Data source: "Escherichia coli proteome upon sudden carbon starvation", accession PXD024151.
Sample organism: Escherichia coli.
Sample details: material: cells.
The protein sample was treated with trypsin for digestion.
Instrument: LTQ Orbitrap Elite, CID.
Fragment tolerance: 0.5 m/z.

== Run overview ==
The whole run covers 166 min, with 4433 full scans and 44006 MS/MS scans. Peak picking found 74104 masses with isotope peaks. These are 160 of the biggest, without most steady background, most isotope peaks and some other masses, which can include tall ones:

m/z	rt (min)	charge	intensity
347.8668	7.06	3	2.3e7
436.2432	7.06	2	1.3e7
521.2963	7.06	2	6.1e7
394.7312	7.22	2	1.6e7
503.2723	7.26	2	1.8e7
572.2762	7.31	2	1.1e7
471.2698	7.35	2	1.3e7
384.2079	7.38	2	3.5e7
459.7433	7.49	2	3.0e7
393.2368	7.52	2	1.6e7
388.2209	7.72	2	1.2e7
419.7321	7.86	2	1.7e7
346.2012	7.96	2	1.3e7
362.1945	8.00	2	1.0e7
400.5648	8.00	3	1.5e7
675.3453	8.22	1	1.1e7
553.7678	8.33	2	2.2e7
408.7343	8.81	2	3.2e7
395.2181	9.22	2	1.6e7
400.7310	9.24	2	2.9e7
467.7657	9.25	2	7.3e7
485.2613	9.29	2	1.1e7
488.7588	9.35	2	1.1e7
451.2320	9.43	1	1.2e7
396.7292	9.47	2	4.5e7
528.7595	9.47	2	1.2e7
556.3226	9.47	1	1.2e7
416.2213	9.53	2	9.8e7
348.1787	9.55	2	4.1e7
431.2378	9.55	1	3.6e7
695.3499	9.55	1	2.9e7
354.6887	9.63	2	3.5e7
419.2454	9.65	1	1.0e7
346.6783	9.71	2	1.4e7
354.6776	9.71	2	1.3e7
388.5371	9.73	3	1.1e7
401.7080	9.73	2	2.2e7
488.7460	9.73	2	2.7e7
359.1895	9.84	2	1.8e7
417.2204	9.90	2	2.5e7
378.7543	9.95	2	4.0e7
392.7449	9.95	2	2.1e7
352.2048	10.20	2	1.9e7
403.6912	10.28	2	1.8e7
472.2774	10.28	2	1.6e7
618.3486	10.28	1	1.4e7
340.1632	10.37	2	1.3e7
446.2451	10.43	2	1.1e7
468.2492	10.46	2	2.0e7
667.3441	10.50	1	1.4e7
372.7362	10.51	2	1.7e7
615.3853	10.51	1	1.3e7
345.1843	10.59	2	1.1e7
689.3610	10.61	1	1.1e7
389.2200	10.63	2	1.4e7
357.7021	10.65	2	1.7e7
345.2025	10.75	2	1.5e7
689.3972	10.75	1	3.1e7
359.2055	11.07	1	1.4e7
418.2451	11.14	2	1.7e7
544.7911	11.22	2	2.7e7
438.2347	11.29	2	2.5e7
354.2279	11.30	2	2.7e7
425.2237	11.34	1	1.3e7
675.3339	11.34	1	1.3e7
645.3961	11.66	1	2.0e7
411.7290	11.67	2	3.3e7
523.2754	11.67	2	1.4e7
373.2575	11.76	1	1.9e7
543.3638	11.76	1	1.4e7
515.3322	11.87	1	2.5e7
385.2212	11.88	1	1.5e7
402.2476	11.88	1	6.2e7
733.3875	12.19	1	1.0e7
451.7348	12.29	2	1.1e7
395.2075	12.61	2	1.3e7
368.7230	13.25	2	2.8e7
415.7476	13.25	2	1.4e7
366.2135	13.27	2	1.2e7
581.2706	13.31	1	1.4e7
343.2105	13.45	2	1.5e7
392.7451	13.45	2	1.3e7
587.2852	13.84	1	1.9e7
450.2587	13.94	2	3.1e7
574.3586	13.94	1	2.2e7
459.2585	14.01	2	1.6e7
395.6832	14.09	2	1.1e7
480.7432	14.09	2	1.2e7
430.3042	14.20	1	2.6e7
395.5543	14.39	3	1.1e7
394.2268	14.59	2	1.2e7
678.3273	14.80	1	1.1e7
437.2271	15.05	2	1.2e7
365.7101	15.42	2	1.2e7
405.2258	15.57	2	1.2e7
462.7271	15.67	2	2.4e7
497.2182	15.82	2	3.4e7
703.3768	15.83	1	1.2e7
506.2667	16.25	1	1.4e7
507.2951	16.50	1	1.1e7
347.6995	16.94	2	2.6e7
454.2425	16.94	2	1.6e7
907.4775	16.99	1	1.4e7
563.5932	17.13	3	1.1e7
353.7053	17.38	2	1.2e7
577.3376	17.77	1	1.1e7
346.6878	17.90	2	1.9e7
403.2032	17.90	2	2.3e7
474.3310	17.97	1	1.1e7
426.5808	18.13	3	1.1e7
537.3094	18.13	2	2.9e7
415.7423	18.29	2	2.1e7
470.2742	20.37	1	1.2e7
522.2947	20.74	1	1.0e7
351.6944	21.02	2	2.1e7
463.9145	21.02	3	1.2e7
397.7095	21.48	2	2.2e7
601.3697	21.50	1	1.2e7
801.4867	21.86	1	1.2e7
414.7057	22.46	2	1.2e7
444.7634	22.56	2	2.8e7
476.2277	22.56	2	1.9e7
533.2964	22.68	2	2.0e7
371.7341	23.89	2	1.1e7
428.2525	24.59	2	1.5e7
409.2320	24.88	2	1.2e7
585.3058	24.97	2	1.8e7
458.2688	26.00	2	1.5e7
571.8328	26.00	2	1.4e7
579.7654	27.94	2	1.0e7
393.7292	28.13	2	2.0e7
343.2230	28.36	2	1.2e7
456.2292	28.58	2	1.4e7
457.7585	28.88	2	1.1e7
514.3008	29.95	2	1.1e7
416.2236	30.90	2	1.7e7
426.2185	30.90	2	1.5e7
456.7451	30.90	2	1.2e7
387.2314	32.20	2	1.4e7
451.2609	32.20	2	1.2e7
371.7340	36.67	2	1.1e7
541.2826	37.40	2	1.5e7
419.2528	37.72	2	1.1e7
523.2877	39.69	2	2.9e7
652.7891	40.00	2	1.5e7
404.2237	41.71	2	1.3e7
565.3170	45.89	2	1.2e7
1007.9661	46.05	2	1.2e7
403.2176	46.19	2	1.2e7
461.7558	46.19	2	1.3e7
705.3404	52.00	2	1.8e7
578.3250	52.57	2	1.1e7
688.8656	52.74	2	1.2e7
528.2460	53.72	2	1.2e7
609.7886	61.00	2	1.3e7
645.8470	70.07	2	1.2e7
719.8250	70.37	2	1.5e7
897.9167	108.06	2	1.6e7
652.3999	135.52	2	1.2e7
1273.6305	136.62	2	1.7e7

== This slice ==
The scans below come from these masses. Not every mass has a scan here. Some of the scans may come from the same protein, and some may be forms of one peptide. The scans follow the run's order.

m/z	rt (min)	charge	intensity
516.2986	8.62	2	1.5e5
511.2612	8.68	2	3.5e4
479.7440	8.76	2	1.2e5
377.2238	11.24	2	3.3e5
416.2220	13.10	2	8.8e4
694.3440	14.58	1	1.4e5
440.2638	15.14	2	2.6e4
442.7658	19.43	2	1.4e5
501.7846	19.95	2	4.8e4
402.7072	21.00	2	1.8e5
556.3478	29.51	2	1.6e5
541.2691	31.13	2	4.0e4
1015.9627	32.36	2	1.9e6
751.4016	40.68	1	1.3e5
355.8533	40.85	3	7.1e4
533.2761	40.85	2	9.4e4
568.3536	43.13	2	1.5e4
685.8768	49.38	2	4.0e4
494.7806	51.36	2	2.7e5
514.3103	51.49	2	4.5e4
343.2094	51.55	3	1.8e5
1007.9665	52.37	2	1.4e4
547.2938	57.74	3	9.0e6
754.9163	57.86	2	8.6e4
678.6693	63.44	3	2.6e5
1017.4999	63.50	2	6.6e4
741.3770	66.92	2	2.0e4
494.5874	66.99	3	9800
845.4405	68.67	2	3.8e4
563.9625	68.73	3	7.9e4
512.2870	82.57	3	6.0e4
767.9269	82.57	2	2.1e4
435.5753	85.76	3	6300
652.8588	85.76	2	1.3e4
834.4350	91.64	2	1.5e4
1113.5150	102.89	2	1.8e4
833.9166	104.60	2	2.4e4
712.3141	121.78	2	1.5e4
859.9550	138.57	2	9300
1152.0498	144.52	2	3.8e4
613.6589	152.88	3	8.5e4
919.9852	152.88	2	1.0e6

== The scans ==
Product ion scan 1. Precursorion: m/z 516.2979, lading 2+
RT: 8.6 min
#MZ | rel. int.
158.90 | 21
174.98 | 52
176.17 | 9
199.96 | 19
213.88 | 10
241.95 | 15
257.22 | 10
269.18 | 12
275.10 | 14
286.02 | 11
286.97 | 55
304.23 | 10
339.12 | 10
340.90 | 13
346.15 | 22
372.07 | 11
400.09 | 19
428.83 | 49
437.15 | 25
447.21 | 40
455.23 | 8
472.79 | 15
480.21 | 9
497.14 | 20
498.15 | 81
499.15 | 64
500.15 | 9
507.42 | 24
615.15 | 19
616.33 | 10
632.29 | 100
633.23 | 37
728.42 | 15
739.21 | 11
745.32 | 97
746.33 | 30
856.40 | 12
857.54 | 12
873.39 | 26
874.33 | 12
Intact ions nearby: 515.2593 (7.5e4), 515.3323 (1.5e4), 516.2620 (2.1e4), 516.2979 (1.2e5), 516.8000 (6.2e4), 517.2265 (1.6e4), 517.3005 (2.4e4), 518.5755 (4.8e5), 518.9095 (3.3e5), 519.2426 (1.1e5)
Interpreted peaks: 632.29 y6, 745.32 y7, 286.97 b3, 447.21 y4, 633.23 y6 iso1, 746.33 y7 iso1, 873.39 y8, 437.15 y8++, 507.42 parent-H2O++, 346.15 y3, 158.90 b2, 497.14 b5-NH3, 400.09 b4, 472.79 y9++, 275.10 y2, 874.33 y8 iso1, 856.40 y8-NH3, 372.07 a4, 739.21 b8-H2O
Call: SAQLNATAKK
Conf.: 0.99

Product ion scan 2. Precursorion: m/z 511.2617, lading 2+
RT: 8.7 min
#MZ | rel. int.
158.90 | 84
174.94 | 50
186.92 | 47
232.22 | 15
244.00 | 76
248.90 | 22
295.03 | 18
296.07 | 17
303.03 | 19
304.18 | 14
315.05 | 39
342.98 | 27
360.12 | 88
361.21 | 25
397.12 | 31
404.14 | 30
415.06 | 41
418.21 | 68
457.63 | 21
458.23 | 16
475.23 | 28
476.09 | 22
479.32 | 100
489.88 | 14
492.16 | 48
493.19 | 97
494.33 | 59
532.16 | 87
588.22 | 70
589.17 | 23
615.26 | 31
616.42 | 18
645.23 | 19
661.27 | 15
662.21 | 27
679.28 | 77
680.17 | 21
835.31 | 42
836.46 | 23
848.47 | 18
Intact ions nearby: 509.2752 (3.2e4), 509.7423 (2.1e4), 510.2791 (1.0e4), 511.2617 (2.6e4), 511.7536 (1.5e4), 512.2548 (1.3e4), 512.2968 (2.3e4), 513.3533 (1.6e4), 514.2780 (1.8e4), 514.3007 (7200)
Interpreted peaks: 360.12 y3, 532.16 y5, 158.90 a2, 679.28 y6, 244.00 b3, 418.21 y8++, 186.92 b2, 835.31 y8, 315.05 a4, 475.23 y4, 342.98 b4, 662.21 b7, 361.21 y3 iso1, 836.46 y8 iso1, 680.17 y6 iso1, 303.03 y2, 661.27 y6-H2O
Call: SVGVM[Oxidation]GDGRK
Conf.: 0.99

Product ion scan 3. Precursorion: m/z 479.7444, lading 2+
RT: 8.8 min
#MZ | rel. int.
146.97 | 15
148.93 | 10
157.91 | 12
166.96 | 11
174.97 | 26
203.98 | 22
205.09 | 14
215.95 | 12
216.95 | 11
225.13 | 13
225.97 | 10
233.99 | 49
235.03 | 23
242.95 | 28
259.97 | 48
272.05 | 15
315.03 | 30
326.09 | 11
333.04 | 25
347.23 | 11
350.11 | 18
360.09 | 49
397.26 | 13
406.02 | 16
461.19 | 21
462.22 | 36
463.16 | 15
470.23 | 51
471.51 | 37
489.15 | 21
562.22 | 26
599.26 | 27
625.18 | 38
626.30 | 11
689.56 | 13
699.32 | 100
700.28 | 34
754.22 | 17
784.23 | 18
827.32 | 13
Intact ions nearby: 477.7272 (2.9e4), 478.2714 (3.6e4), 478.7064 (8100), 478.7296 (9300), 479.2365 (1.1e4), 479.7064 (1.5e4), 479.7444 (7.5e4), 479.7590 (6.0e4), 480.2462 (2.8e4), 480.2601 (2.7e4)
Interpreted peaks: 699.32 y6, 233.99 y2, 259.97 b2, 471.51 parent-NH3++, 700.28 y6 iso1, 242.95 b2-NH3, 562.22 y5, 350.11 y6++, 784.23 a7, 146.97 y1, 827.32 y7, 347.23 y3
Call: MQHNTLSK
Conf.: 0.99

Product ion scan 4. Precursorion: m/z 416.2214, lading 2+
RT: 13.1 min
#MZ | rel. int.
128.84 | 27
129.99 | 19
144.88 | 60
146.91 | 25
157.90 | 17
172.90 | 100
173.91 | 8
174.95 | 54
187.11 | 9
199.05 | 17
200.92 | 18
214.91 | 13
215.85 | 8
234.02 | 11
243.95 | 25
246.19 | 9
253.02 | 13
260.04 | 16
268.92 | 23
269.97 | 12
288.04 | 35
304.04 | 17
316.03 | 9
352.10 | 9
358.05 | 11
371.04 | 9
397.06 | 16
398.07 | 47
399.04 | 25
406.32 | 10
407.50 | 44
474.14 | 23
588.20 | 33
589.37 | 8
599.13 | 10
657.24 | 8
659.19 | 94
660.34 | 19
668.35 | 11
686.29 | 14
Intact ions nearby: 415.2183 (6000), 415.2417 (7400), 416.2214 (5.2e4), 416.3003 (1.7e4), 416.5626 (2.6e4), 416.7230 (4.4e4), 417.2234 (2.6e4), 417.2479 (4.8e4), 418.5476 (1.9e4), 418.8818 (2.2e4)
Interpreted peaks: 172.90 b2, 659.19 y6, 144.88 a2, 174.95 y1, 398.07 b5-NH3, 407.50 parent-H2O++, 588.20 y5, 243.95 b3, 474.14 y4, 660.34 y6 iso1, 304.04 y2, 397.06 b5-H2O, 358.05 b4, 657.24 b7, 589.37 y5 iso1
Call: TAANGIER
Conf.: 0.99

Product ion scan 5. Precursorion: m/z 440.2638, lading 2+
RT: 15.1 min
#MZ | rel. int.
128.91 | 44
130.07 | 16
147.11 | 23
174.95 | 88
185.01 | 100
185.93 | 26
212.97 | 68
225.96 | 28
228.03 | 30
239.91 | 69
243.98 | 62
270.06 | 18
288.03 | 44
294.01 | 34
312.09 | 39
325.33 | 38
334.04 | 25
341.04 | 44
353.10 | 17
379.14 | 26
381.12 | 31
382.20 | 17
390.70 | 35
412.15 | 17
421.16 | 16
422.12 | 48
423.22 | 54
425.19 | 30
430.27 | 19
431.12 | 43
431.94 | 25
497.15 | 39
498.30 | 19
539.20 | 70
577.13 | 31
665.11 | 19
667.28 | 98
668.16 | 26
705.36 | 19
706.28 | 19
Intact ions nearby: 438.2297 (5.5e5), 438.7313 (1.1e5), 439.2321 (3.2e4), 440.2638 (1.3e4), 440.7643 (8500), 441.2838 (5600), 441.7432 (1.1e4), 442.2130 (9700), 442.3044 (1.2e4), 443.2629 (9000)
Interpreted peaks: 185.01 a2, 667.28 y5, 174.95 y1, 539.20 y4, 212.97 b2, 288.03 y2, 341.04 b3, 431.12 parent-H2O++, 390.70 y6++, 425.19 y3, 668.16 y5 iso1, 334.04 y5++, 705.36 b6, 270.06 y2-H2O or y4++, 353.10 b6++
Call: VLQNHLR
Conf.: 0.99

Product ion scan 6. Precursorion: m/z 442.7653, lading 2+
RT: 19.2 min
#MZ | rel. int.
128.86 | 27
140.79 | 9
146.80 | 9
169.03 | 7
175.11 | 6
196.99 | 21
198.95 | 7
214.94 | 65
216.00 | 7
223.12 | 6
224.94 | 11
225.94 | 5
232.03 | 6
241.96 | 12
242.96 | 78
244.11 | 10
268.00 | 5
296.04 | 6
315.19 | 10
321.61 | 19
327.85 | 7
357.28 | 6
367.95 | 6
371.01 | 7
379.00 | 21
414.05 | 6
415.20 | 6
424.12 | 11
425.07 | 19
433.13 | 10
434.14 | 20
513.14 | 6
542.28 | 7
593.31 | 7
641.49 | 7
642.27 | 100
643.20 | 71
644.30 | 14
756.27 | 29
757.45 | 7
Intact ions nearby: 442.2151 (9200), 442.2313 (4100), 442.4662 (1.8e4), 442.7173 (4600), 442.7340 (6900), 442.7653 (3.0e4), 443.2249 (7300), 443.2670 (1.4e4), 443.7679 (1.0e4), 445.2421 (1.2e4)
Interpreted peaks: 643.20 y6, 756.27 y7, 128.86 y1-H2O, 379.00 y7++, 425.07 b4-NH3, 644.30 y6 iso1, 241.96 b2, 424.12 b4-H2O, 224.94 b2-NH3, 146.80 y1, 757.45 y7 iso1, 371.01 b3, 513.14 b5, 414.05 a4
Call: QIEAAKPK
Conf.: 0.99

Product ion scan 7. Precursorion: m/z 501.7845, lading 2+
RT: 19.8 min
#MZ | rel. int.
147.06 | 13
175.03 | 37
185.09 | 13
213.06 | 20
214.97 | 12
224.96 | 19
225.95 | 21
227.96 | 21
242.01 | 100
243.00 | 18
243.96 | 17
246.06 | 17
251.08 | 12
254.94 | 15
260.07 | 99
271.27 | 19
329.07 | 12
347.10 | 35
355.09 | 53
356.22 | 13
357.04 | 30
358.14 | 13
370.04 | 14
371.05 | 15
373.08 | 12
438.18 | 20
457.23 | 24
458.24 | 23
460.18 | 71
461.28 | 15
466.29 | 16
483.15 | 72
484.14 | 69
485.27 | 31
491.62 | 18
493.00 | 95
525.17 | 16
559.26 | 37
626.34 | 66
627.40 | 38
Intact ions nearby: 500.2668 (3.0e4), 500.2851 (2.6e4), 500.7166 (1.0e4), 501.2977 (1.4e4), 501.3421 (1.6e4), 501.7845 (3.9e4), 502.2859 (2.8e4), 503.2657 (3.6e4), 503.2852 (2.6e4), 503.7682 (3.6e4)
Interpreted peaks: 493.00 parent-H2O++, 460.18 y4, 175.03 y1, 559.26 y5, 347.10 y3, 525.17 b5-H2O, 461.28 y4 iso1
Call: EADKVLATR
Conf.: 0.95

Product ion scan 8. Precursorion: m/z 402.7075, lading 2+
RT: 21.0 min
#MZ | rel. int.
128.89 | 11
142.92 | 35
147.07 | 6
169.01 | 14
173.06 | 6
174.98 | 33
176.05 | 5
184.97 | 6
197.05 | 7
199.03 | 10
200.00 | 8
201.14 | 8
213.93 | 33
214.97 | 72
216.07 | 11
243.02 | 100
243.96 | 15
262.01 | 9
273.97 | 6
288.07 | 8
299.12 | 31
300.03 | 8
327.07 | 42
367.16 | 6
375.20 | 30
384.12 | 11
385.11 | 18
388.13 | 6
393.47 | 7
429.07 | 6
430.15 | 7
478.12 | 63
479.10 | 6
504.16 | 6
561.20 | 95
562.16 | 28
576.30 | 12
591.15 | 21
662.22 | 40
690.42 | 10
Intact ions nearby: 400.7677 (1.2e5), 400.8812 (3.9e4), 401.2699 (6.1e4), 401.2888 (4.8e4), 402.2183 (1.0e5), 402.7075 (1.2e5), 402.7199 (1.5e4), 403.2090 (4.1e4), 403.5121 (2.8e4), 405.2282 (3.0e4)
Interpreted peaks: 478.12 y4, 327.07 b4, 662.22 y6, 142.92 b2, 174.98 y1, 213.93 b3, 375.20 y3, 591.15 y5, 430.15 b5, 479.10 y4 iso1, 367.16 y7++
Call: AAAICAER
Conf.: 0.99

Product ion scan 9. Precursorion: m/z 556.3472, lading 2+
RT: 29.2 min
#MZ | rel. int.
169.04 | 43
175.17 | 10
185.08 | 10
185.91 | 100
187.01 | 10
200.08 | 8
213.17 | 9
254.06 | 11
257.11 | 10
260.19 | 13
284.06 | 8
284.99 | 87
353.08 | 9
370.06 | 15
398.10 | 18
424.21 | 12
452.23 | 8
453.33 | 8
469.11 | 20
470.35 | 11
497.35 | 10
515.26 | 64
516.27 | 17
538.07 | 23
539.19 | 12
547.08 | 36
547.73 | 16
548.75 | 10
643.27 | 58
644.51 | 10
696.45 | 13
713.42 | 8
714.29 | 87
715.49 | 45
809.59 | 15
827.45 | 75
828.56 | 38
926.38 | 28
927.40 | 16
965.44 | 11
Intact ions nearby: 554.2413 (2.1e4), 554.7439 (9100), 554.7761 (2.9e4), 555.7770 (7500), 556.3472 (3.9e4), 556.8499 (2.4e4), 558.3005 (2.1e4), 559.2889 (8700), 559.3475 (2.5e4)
Interpreted peaks: none made
Call: no confident match

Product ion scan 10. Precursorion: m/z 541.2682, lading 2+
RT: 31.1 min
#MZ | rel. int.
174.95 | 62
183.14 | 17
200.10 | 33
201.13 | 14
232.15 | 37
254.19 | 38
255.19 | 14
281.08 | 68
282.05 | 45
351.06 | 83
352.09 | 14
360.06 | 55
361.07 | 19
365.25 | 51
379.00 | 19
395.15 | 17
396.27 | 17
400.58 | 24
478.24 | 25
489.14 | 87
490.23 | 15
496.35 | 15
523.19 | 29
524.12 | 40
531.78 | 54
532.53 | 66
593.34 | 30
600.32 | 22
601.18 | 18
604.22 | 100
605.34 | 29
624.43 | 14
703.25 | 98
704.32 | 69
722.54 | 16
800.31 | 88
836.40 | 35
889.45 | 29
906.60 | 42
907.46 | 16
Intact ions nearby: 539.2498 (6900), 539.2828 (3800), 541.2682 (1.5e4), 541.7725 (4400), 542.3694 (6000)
Interpreted peaks: 604.22 y5, 703.25 y6, 800.31 y7, 489.14 y4, 532.53 parent-H2O++, 174.95 y1, 360.06 y3, 254.19 a3, 232.15 y2, 593.34 b6, 605.34 y5 iso1, 478.24 b5, 400.58 y7++, 379.00 b4, 183.14 a2, 490.23 y4 iso1
Call: LN[Ammonia-loss]APVDEQGR
Conf.: 0.70

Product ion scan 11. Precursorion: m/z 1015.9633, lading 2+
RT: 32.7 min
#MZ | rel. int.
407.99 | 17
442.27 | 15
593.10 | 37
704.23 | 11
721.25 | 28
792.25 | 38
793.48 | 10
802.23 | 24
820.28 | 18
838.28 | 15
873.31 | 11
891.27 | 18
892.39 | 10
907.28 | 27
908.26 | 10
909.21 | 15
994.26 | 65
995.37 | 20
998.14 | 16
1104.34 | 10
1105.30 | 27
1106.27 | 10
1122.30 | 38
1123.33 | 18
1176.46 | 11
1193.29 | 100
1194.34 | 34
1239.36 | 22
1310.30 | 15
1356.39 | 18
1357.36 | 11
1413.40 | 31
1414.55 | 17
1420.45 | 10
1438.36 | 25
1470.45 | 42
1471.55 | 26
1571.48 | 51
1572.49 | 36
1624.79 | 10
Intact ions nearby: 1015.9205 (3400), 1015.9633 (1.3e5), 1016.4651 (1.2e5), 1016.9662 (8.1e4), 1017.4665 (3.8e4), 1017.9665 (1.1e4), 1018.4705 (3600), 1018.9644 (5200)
Interpreted peaks: 593.10 b5, 721.25 b6, 1438.36 y13, 802.23 y8-NH3, 407.99 b3, 1310.30 y12, 704.23 b6-NH3, 1420.45 y13-H2O
Call: [Acetyl]-MSFNAKDM[Oxidation]TQGGQIASMR
Conf.: 0.60

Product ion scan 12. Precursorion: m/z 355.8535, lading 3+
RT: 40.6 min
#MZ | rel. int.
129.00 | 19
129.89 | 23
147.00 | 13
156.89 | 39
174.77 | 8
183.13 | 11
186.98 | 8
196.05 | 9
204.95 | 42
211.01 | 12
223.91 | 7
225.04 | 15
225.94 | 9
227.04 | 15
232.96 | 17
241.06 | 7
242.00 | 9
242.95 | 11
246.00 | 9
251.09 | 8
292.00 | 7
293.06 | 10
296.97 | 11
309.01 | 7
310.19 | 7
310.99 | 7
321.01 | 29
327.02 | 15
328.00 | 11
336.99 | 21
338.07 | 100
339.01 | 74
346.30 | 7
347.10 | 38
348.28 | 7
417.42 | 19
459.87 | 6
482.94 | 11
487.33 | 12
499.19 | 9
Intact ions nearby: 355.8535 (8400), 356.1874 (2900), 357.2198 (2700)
Interpreted peaks: 204.95 a2, 347.10 y3, 129.00 y1-H2O, 417.42 y7++, 232.96 b2, 147.00 y1, 482.94 y8++, 246.00 y2
Call: TMKDGWTVK
Conf.: 0.99

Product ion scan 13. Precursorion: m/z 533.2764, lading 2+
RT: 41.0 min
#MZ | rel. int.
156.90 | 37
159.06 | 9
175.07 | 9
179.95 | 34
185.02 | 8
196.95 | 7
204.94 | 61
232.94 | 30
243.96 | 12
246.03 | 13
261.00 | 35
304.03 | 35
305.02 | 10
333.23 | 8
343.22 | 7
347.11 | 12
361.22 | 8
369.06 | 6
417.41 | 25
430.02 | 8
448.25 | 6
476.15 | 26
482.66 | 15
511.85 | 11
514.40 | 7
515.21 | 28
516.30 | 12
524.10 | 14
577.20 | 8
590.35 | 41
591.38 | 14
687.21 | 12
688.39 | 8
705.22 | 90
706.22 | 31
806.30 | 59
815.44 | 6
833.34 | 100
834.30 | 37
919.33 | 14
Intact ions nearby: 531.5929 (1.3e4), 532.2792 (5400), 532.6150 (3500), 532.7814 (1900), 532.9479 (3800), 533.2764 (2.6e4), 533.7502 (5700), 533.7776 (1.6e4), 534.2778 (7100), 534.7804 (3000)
Same neutral mass as scan 12, in a different charge state and at about the same time. Shared peaks include scan 12's b2, y2, y3, y7++ and y8++.
Interpreted peaks: 833.34 y7, 705.22 y6, 204.94 a2, 590.35 y5, 834.30 y7 iso1, 706.22 y6 iso1, 232.94 b2, 515.21 y4-H2O or b5-H2O, 476.15 b4, 417.41 y7++, 482.66 y8++, 919.33 b8, 591.38 y5 iso1, 524.10 parent-H2O++, 246.03 y2, 347.11 y3, 687.21 y6-H2O, 159.06 imm W, 361.22 b3, 333.23 a3, 343.22 b3-H2O, 815.44 y7-H2O, 448.25 a4
Call: TMKDGWTVK
Conf.: 0.99

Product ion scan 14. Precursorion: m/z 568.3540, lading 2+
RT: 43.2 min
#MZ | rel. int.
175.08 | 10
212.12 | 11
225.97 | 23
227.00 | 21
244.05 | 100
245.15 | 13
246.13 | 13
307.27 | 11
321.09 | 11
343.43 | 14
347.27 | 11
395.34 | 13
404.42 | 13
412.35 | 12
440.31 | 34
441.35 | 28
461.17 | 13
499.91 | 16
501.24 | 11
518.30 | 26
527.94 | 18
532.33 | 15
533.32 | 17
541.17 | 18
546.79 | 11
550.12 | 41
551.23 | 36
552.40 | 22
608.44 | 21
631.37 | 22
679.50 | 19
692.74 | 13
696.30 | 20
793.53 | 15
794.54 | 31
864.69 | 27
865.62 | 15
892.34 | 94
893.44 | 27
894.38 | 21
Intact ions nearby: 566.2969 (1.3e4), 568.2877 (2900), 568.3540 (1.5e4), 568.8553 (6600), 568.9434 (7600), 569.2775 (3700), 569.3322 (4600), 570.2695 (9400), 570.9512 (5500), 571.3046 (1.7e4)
Interpreted peaks: 244.05 y2, 892.34 b9, 440.31 b4, 893.44 b9 iso1, 608.44 b6, 696.30 y7, 679.50 b7, 793.53 b8, 343.43 y3, 412.35 a4
Call: RAIVPAANVPK
Conf.: 0.99

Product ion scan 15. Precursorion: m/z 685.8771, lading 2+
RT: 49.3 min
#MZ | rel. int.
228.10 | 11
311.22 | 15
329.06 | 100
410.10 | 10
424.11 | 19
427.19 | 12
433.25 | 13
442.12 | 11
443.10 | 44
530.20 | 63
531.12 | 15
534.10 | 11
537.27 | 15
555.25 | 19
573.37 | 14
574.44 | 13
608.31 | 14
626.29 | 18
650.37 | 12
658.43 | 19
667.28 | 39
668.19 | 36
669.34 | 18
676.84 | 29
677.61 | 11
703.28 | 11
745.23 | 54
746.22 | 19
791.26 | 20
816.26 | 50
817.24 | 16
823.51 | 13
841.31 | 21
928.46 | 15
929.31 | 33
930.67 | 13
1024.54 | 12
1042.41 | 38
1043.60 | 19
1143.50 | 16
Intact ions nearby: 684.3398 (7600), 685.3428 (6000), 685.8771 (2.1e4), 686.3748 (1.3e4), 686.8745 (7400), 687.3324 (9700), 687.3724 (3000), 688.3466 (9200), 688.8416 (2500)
Interpreted peaks: 329.06 y3 or b3, 530.20 y5, 745.23 y7, 816.26 y8, 443.10 y4, 1042.41 y10, 929.31 y9, 676.84 parent-H2O++, 841.31 b8, 1043.60 y10 iso1, 746.22 y7 iso1, 424.11 b4-H2O, 555.25 b5, 626.29 b6, 817.24 y8 iso1, 1143.50 y11, 537.27 b5-H2O, 928.46 b9, 531.12 y5 iso1, 608.31 b6-H2O, 228.10 b2, 442.12 b4
Call: VQTLLASQSNPGR
Conf.: 0.99

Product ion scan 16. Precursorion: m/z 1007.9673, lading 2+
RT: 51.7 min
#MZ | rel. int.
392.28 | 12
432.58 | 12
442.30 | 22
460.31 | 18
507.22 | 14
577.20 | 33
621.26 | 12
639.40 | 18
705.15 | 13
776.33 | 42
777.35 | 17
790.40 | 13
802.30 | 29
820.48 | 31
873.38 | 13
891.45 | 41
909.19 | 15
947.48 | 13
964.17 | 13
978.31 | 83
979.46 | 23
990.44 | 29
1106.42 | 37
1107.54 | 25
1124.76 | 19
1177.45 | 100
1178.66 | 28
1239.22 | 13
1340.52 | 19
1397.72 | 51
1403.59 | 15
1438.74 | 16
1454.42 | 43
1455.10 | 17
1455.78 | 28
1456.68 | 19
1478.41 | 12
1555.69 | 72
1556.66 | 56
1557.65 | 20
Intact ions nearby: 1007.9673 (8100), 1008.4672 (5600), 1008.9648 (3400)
Interpreted peaks: 776.33 b14++, 577.20 y5, 802.30 y8-NH3, 1438.74 b13, 947.48 y9, 705.15 y6
Call: [Acetyl]-MSFNAKDMTQGGQIASMR
Conf.: 0.60

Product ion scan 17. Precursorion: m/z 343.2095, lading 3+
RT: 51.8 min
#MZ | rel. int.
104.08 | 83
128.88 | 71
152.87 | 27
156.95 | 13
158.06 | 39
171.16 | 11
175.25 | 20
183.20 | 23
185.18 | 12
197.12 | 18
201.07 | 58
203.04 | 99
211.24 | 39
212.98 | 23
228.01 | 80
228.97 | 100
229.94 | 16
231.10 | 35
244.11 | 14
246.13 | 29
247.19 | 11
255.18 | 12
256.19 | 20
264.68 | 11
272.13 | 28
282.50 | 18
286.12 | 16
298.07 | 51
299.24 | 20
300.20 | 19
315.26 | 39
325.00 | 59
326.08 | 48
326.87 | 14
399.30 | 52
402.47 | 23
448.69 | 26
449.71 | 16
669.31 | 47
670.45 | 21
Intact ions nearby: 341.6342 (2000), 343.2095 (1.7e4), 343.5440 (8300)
Interpreted peaks: 228.97 b4++, 203.04 a2, 104.08 imm M, 399.30 y7++, 669.31 y6, 231.10 b2, 448.69 y8++, 402.47 y3, 670.45 y6 iso1, 175.25 y1
Call: MVKPGINLR
Conf.: 0.99

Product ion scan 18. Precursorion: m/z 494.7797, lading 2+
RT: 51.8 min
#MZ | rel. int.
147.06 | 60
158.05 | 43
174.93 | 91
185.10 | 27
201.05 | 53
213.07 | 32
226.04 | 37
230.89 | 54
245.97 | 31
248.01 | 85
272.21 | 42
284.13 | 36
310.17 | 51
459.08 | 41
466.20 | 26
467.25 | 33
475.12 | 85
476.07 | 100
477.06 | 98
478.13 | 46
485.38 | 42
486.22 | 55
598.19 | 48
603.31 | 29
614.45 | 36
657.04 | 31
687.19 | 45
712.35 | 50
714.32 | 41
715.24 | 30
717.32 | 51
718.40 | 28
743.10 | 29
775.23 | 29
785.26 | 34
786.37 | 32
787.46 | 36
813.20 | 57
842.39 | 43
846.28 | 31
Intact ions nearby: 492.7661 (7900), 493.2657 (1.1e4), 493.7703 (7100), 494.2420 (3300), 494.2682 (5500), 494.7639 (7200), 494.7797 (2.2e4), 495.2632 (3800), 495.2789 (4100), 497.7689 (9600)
Interpreted peaks: 475.12 y5, 147.06 y1, 717.32 y7, 842.39 b9, 272.21 b3, 245.97 y2, 846.28 y8, 743.10 b8, 603.31 y6, 718.40 y7 iso1
Call: AAENKGTAVK
Conf.: 0.99

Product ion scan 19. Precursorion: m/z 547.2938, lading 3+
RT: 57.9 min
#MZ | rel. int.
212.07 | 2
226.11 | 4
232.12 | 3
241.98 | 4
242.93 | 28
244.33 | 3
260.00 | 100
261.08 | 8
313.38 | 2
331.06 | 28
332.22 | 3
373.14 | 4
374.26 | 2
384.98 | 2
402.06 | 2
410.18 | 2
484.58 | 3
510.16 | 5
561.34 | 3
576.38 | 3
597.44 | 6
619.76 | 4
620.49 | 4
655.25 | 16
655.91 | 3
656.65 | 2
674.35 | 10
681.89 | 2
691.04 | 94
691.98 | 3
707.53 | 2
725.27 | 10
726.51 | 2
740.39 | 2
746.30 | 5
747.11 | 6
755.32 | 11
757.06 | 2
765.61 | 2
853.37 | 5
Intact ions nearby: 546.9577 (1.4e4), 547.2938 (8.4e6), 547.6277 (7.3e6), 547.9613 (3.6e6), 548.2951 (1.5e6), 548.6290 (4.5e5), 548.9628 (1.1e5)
Interpreted peaks: 260.00 y2 or b2, 691.04 y13++ or b13++, 242.93 b2-NH3 or y2-NH3, 331.06 b3, 655.25 y12++, 755.32 y14++, 725.27 y6, 674.35 b7, 597.44 y5, 510.16 y4, 853.37 y7, 373.14 y3, 619.76 y11++, 232.12 a2, 576.38 y10++, 402.06 b4
Call: MQAASGQLQQSHLLK
Conf.: 0.99

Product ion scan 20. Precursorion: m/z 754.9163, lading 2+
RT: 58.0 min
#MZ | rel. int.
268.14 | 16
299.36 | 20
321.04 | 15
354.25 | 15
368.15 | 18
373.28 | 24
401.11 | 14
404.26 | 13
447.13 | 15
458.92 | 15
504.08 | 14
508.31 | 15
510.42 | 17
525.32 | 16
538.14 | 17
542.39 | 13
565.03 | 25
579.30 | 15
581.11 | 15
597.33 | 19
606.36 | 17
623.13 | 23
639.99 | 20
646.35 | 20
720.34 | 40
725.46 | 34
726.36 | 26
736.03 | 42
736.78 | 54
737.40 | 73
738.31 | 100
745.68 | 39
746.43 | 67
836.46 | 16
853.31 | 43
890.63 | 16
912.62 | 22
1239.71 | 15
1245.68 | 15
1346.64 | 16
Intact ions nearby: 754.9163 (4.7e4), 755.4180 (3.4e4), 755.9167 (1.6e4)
Compared with scan 19, the neutral mass is about 131.04 Da lighter. Recurring here: that scan's y3, y4, y5, y6 and y7.
Interpreted peaks: 853.31 y7, 745.68 parent-H2O++, 725.46 y6, 373.28 y3, 912.62 b9, 597.33 y5, 510.42 y4, 836.46 y7-NH3, 525.32 b6-H2O, 579.30 y5-H2O
Call: QAASGQLQQSHLLK
Conf.: 0.85

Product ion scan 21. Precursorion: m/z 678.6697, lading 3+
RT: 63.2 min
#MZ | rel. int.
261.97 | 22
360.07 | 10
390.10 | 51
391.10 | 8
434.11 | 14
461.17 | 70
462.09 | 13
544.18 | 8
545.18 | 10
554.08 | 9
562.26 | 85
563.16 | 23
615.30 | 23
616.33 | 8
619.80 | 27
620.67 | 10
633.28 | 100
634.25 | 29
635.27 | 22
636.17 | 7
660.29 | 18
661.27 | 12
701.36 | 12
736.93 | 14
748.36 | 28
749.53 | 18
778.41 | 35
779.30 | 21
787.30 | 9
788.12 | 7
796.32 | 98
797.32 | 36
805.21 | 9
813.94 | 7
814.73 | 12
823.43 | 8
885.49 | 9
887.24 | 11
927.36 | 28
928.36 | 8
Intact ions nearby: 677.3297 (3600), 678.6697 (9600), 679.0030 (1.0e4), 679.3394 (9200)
Interpreted peaks: 633.28 y6, 796.32 y7, 562.26 y5, 461.17 y4, 390.10 y3, 797.32 y7 iso1, 778.41 b15-H2O++ or y7-H2O, 634.25 y6 iso1, 748.36 b7, 927.36 y8, 619.80 b12++, 563.16 y5 iso1, 615.30 y11++ or y6-H2O, 261.97 y2 or b5++, 749.53 b7 iso1, 736.93 b14++, 462.09 y4 iso1, 701.36 b13++, 545.18 y5-NH3 or b11-H2O++, 787.30 b15++ or b8-H2O, 554.08 b11++, 928.36 y8 iso1, 391.10 y3 iso1, 544.18 y5-H2O, 813.94 b16-H2O++
Call: AANHQIIGSSQMYATAQSR
Conf.: 0.99

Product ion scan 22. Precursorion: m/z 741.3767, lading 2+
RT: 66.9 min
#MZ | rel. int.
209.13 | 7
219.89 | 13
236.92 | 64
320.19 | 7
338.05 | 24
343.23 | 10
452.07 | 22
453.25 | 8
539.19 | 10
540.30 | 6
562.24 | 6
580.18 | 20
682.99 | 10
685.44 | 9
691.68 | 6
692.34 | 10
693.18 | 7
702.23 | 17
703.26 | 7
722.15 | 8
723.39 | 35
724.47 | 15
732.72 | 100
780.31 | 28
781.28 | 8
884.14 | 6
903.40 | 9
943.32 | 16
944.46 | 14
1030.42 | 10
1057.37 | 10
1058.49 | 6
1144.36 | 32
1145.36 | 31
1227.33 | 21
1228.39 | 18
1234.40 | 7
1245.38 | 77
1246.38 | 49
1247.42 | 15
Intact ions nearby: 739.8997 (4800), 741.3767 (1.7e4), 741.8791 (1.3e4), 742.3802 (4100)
Interpreted peaks: 732.72 parent-H2O++, 1245.38 y11, 236.92 b2, 1246.38 y11 iso1, 1144.36 y10, 780.31 y7, 338.05 b3, 452.07 y4, 580.18 y5, 702.23 b6, 943.32 y8, 539.19 b5, 1057.37 y9, 1030.42 b9, 781.28 y7 iso1, 453.25 y4 iso1, 1234.40 b11, 703.26 b6 iso1, 209.13 a2, 320.19 b3-H2O, 562.24 y5-H2O, 691.68 y12++, 1058.49 y9 iso1
Call: VHTSNYSIQGFTK
Conf.: 0.99

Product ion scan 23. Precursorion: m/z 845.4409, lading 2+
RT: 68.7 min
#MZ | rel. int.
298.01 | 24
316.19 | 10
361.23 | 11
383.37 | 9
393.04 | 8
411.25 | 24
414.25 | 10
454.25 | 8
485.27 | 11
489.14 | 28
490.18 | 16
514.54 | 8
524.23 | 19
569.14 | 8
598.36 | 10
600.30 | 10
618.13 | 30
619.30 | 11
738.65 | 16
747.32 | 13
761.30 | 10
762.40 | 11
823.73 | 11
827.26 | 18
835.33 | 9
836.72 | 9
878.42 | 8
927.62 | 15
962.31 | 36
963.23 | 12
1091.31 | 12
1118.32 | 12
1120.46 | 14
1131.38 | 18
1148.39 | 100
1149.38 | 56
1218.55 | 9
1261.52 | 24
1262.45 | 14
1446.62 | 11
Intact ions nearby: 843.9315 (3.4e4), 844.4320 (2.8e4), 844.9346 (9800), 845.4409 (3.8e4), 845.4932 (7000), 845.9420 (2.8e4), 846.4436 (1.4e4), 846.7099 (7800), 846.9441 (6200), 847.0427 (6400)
Interpreted peaks: 1148.39 y10, 1149.38 y10 iso1, 962.31 y8, 618.13 y5, 489.14 y4, 298.01 b3-H2O, 411.25 b4-H2O, 1261.52 y11, 524.23 b5-H2O, 1131.38 y10-NH3, 1262.45 y11 iso1, 747.32 y6, 963.23 y8 iso1, 1091.31 y9, 619.30 y5 iso1, 316.19 b3
Call: TLTLLGENTEEGREK
Conf.: 0.99

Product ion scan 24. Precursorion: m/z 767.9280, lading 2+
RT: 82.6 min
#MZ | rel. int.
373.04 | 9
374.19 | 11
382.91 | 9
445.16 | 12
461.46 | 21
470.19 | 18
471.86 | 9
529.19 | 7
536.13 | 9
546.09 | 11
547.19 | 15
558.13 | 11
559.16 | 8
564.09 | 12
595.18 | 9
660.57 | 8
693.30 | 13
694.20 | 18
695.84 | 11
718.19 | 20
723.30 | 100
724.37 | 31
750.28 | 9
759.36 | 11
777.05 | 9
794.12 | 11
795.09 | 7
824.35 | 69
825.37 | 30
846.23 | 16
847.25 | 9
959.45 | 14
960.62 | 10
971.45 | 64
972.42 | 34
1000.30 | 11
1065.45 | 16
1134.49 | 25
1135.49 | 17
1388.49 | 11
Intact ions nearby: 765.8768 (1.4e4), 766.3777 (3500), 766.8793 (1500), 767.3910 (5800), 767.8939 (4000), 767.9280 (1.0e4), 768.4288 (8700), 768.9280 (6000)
Interpreted peaks: 723.30 y6, 824.35 y7, 971.45 y8, 972.42 y8 iso1, 724.37 y6 iso1, 825.37 y7 iso1, 1134.49 y9, 470.19 y4, 694.20 b7-NH3, 1135.49 y9 iso1, 1065.45 b10, 547.19 b6-NH3, 564.09 b6, 794.12 b8-H2O, 546.09 b6-H2O, 695.84 y12++, 1388.49 b13, 382.91 b5-H2O, 536.13 a6, 373.04 a5 or y3, 660.57 y11++, 795.09 b8-H2O iso1
Call: SGAGQYFTPRPLIK
Conf.: 0.99

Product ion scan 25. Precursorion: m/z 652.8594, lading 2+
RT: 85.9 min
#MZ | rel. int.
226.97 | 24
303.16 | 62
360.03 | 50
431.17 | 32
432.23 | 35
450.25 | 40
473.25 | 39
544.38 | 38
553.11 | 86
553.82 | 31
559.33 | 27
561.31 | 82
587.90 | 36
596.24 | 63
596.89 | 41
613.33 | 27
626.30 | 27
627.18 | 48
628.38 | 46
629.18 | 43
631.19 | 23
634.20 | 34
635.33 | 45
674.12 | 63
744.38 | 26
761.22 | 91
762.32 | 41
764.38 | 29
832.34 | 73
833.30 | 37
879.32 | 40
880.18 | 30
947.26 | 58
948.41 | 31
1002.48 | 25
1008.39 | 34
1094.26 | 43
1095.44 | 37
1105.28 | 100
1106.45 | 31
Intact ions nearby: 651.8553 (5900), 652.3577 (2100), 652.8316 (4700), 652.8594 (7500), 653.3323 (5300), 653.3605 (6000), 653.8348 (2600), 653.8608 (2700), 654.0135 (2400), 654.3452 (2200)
Interpreted peaks: 1105.28 y10, 553.11 y10++, 303.16 y3, 450.25 y4, 879.32 y8, 432.23 y4-H2O, 1008.39 y9, 1106.45 y10 iso1, 1002.48 b9
Call: KAPEGMQIFGVK
Conf.: 0.90

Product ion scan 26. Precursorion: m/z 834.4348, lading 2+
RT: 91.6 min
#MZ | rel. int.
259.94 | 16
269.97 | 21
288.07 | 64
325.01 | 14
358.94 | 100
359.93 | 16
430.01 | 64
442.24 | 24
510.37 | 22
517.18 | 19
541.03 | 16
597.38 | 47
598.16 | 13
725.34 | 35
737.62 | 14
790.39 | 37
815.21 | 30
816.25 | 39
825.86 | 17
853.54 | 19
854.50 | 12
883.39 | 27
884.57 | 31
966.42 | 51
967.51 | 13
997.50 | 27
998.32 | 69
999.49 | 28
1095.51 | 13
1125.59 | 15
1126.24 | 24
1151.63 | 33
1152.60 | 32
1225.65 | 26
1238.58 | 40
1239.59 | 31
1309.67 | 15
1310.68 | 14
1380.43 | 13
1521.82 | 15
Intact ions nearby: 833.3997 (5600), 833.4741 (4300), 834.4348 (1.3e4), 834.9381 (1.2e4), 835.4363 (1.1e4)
Against scan 19, the neutral mass is about 28.00 Da heavier. Shared peaks include scan 19's y4, y5, y6 and y7. Moved by the same mass: that scan's b3 to 358.94, b4 to 430.01.
Interpreted peaks: 358.94 b3, 288.07 b2, 430.01 b4, 966.42 y8, 597.38 y5, 1238.58 y11, 725.34 y6, 1151.63 y10, 1239.59 y11 iso1, 815.21 b8, 510.37 y4, 269.97 b2-H2O, 517.18 b5, 853.54 y7, 259.94 y2 or a2, 359.93 b3 iso1, 1309.67 y12, 1521.82 b14, 1310.68 y12 iso1, 967.51 y8 iso1, 854.50 y7 iso1
Call: [Formyl]-MQAASGQLQQSHLLK
Conf.: 0.85

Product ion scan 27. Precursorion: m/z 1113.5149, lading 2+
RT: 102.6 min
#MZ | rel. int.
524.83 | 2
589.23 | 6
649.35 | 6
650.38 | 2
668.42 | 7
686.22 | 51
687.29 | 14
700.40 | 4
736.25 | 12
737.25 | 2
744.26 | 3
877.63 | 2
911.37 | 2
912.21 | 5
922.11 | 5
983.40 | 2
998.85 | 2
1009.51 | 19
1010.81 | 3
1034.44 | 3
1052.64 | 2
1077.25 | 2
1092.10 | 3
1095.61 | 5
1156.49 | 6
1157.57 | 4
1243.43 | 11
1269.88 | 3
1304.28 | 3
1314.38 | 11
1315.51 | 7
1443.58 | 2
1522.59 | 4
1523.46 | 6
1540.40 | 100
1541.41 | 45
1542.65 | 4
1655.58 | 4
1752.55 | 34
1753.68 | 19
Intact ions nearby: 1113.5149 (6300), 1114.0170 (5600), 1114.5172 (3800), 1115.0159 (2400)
Interpreted peaks: 1540.40 y14, 686.22 b6, 1541.41 y14 iso1, 1752.55 y16, 1009.51 y9, 1753.68 y16 iso1, 687.29 b6 iso1, 736.25 y7, 1314.38 y12, 1243.43 y11, 1315.51 y12 iso1, 1523.46 y14-NH3, 1156.49 y10, 922.11 y8, 912.21 b8, 1522.59 y14-H2O, 1655.58 y15, 1157.57 y10 iso1, 1304.28 b12, 1443.58 y13, 983.40 b9, 737.25 y7 iso1
Call: [Gln->pyro-Glu]-QAYKPDPEASFSWSANTSTR
Conf.: 0.99

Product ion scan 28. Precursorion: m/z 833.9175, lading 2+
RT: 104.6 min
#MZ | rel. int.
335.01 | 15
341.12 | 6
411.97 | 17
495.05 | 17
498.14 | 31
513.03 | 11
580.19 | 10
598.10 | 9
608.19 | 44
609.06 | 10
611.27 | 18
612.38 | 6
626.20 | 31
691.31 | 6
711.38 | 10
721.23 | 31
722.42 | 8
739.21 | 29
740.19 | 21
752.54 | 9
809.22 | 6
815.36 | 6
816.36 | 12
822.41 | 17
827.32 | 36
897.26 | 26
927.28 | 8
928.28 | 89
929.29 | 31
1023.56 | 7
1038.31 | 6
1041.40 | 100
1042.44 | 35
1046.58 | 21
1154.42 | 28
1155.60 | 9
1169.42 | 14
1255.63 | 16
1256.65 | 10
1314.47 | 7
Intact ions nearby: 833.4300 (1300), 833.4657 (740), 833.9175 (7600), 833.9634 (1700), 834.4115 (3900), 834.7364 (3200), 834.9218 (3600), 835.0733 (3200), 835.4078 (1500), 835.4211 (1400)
Interpreted peaks: 1041.40 y9, 928.28 y8, 608.19 b7-H2O, 827.32 y7, 1042.44 y9 iso1, 498.14 y4, 626.20 b7, 721.23 y13++ or b8-H2O, 929.29 y8 iso1, 739.21 b8, 1154.42 y10, 740.19 y6, 611.27 y5, 411.97 b5, 495.05 b6-H2O, 1255.63 y11, 335.01 y3, 1169.42 b12, 513.03 b6, 1256.65 y11 iso1, 598.10 a7, 1155.60 y10 iso1, 927.28 b10, 1023.56 y9-H2O, 1314.47 b13-H2O, 1038.31 b11-H2O, 612.38 y5 iso1, 809.22 y7-H2O
Call: AGN[Ammonia-loss]GETILTSELYTSK
Conf.: 0.65

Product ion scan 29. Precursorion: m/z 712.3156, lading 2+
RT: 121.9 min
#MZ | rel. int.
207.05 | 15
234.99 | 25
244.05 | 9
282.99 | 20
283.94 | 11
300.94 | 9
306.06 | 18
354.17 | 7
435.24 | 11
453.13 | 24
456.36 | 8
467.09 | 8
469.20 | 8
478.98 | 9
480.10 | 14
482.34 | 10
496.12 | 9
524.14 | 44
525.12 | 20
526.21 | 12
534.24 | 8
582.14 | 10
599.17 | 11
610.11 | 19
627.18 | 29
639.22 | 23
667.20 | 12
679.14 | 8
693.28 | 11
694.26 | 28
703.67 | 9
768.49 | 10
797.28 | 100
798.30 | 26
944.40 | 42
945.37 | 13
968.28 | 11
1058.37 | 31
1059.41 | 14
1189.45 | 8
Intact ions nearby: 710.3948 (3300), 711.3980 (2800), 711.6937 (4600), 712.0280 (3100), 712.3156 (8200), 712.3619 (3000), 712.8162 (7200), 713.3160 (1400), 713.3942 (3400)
Interpreted peaks: 797.28 y7, 524.14 y4, 944.40 y8, 1058.37 y9, 627.18 b5, 798.30 y7 iso1, 234.99 b2, 453.13 y3, 639.22 y5, 525.12 y4 iso1, 610.11 b5-NH3, 306.06 y2, 207.05 a2, 1059.41 y9 iso1, 480.10 b4, 945.37 y8 iso1, 693.28 y6-NH3, 599.17 a5, 1189.45 y10
Call: YAMNFSADAFMR
Conf.: 0.99

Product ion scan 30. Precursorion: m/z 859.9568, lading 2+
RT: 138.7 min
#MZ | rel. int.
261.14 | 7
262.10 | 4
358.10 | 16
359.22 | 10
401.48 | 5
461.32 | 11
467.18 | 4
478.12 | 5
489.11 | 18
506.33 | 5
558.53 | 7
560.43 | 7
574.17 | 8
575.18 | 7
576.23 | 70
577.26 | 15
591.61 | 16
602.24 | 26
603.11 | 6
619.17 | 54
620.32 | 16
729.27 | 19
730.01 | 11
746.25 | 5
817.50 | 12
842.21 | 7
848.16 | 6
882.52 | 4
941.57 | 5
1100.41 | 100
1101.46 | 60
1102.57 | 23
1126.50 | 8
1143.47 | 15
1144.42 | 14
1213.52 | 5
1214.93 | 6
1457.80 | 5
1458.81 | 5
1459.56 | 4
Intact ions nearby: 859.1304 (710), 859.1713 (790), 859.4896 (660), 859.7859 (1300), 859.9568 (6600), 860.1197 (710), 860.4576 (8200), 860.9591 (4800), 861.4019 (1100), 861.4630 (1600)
Interpreted peaks: 1100.41 y10, 576.23 y5, 1101.46 y10 iso1, 619.17 b5, 602.24 b5-NH3, 729.27 y13++, 489.11 b4-NH3, 620.32 b5 iso1, 577.26 y5 iso1, 1143.47 b10, 817.50 y7, 461.32 y4-H2O, 1126.50 b10-NH3, 261.14 y2, 603.11 b5-NH3 iso1, 478.12 a4, 1457.80 y13, 1213.52 y11, 506.33 b4
Call: NFPFLPADQIPAFNK
Conf.: 0.99

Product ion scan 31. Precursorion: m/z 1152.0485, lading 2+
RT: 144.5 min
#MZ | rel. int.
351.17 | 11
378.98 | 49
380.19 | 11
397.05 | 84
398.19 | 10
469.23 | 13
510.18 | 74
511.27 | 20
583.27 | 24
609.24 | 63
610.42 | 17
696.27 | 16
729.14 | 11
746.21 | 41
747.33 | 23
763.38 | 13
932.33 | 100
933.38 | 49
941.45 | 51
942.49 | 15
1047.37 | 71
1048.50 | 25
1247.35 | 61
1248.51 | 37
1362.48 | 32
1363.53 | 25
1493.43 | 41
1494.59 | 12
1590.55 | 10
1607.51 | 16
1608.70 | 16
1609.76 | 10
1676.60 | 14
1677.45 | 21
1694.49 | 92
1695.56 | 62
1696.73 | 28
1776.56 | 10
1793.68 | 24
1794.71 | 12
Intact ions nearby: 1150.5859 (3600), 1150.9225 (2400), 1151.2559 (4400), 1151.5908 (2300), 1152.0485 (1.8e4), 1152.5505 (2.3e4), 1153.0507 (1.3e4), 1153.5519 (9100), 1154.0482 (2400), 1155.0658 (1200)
Interpreted peaks: 932.33 y8, 1694.49 y15, 397.05 b4, 510.18 b5, 1047.37 y9, 609.24 b6, 1695.56 y15 iso1, 1247.35 y11, 941.45 b9, 933.38 y8 iso1, 746.21 y7, 1493.43 y13, 1248.51 y11 iso1, 1362.48 y12, 1048.50 y9 iso1, 1363.53 y12 iso1, 1793.68 y16, 583.27 y6, 511.27 b5 iso1, 610.42 b6 iso1, 1607.51 y14, 1608.70 y14 iso1, 696.27 b7, 942.49 b9 iso1, 1676.60 y15-H2O, 469.23 y5, 1794.71 y16 iso1, 1494.59 y13 iso1, 729.14 y7-NH3, 398.19 b4 iso1, 1776.56 y16-NH3, 1590.55 y14-NH3
Call: [Gln->pyro-Glu]-QITALVSNMDSLDWYNGAHGK
Conf.: 0.99

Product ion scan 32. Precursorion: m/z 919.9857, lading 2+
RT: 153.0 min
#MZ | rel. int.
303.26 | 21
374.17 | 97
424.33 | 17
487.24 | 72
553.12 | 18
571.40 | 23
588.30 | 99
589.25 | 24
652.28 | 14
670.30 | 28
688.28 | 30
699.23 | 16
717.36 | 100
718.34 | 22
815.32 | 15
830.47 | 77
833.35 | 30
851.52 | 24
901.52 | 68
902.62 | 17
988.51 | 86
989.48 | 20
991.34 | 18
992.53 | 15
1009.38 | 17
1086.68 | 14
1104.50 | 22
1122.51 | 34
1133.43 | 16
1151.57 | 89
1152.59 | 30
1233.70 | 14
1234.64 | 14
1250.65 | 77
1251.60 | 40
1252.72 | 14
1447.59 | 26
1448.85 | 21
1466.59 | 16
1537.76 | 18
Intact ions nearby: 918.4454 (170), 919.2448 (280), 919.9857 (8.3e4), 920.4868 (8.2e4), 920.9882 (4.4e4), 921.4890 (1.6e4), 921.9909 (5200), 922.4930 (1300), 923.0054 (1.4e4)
Interpreted peaks: 717.36 y6, 588.30 y5, 374.17 y3, 1151.57 y10, 988.51 y9, 1250.65 y11, 830.47 y7, 487.24 y4, 901.52 y8, 1122.51 b11, 688.28 b7, 1152.59 y10 iso1, 833.35 b8-H2O, 670.30 b7-H2O, 851.52 b8, 589.25 b6, 718.34 y6 iso1, 1104.50 b11-H2O, 303.26 y2, 989.48 y9 iso1, 991.34 b10-H2O, 1009.38 b10, 902.62 y8 iso1, 1233.70 y11-NH3 or b12-H2O
Call: STAESIVYSALETLAQR
Conf.: 0.99

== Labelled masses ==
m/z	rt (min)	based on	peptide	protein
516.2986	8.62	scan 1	SAQLNATAKK	rlmB
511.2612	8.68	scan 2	SVGVM[Oxidation]GDGRK	guaA
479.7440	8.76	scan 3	MQHNTLSK	yhjV
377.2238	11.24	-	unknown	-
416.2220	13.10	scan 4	TAANGIER	lhgD
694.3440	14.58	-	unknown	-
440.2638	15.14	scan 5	VLQNHLR	lhgD
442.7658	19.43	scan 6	QIEAAKPK	intS
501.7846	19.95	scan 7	EADKVLATR	yhjV
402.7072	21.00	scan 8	AAAICAER	pta
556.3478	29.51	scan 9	unknown	-
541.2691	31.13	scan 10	LN[Ammonia-loss]APVDEQGR (uncertain)	pta, if the peptide is right
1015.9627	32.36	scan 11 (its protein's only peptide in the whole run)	[Acetyl]-MSFNAKDM[Oxidation]TQGGQIASMR (uncertain)	traD, if the peptide is right (rests on one peptide)
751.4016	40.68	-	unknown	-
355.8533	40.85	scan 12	TMKDGWTVK	map
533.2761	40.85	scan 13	TMKDGWTVK	map
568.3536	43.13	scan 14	RAIVPAANVPK	radA
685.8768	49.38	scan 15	VQTLLASQSNPGR	lhgD
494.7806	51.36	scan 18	AAENKGTAVK	rpsG
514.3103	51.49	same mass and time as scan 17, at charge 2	MVKPGINLR	map
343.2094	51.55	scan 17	MVKPGINLR	map
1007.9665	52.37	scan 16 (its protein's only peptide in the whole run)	[Acetyl]-MSFNAKDMTQGGQIASMR (uncertain)	traD, if the peptide is right (rests on one peptide)
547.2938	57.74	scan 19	MQAASGQLQQSHLLK	rpmC
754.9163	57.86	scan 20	QAASGQLQQSHLLK	rpmC
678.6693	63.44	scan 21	AANHQIIGSSQMYATAQSR	yegP
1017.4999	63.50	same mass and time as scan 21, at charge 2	AANHQIIGSSQMYATAQSR	yegP
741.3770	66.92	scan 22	VHTSNYSIQGFTK	selA
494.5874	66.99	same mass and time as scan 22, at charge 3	VHTSNYSIQGFTK	selA
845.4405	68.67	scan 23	TLTLLGENTEEGREK	sohB
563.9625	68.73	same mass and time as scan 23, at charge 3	TLTLLGENTEEGREK	sohB
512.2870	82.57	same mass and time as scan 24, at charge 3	SGAGQYFTPRPLIK	hsdM
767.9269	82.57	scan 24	SGAGQYFTPRPLIK	hsdM
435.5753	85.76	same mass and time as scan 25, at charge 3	KAPEGMQIFGVK	radA
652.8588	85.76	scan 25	KAPEGMQIFGVK	radA
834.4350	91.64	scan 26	[Formyl]-MQAASGQLQQSHLLK	rpmC
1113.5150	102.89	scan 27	[Gln->pyro-Glu]-QAYKPDPEASFSWSANTSTR	yjbD
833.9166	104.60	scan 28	AGN[Ammonia-loss]GETILTSELYTSK (uncertain)	yegP, if the peptide is right
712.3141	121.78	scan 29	YAMNFSADAFMR	lpxC
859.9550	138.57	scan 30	NFPFLPADQIPAFNK	intS
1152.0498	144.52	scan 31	[Gln->pyro-Glu]-QITALVSNMDSLDWYNGAHGK	hsdM
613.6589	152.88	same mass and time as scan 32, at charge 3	STAESIVYSALETLAQR	rpsG
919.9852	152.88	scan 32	STAESIVYSALETLAQR	rpsG

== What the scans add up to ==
- Scans 3 and 7: 2 peptides of Inner membrane transport protein YhjV (yhjV, P37660). These scans cover residues 1-8 and 231-239 of its 423 residues.
- Scans 4, 5 and 15: 3 peptides of L-2-hydroxyglutarate dehydrogenase (lhgD, P37339). These scans cover residues 109-116, 301-307 and 393-405 of its 422 residues.
- Scans 6 and 30: 2 peptides of Prophage integrase IntS (intS, P37326). These scans cover residues 6-13 and 196-210 of its 385 residues.
- Scans 12, 13 and 17: 2 peptides of Methionine aminopeptidase (map, P0AE20). These scans cover residues 139-147 and 216-224 of its 264 residues.
- Scans 14 and 25: 2 peptides of DNA repair protein RadA (radA, P24554). These scans cover residues 426-448 of its 460 residues.
- Scans 18 and 32: 2 peptides of Small ribosomal subunit protein uS7 (rpsG, P02359). These scans cover residues 37-53 and 127-136 of its 179 residues.
- Scans 19, 20 and 26: 2 peptides of Large ribosomal subunit protein uL29 (rpmC, P0A7M8). These scans cover residues 30-44 of its 63 residues.
- Scans 24 and 31: 2 peptides of Type I restriction enzyme EcoKI methylase subunit (hsdM, P08957). These scans cover residues 102-122 and 144-157 of its 529 residues.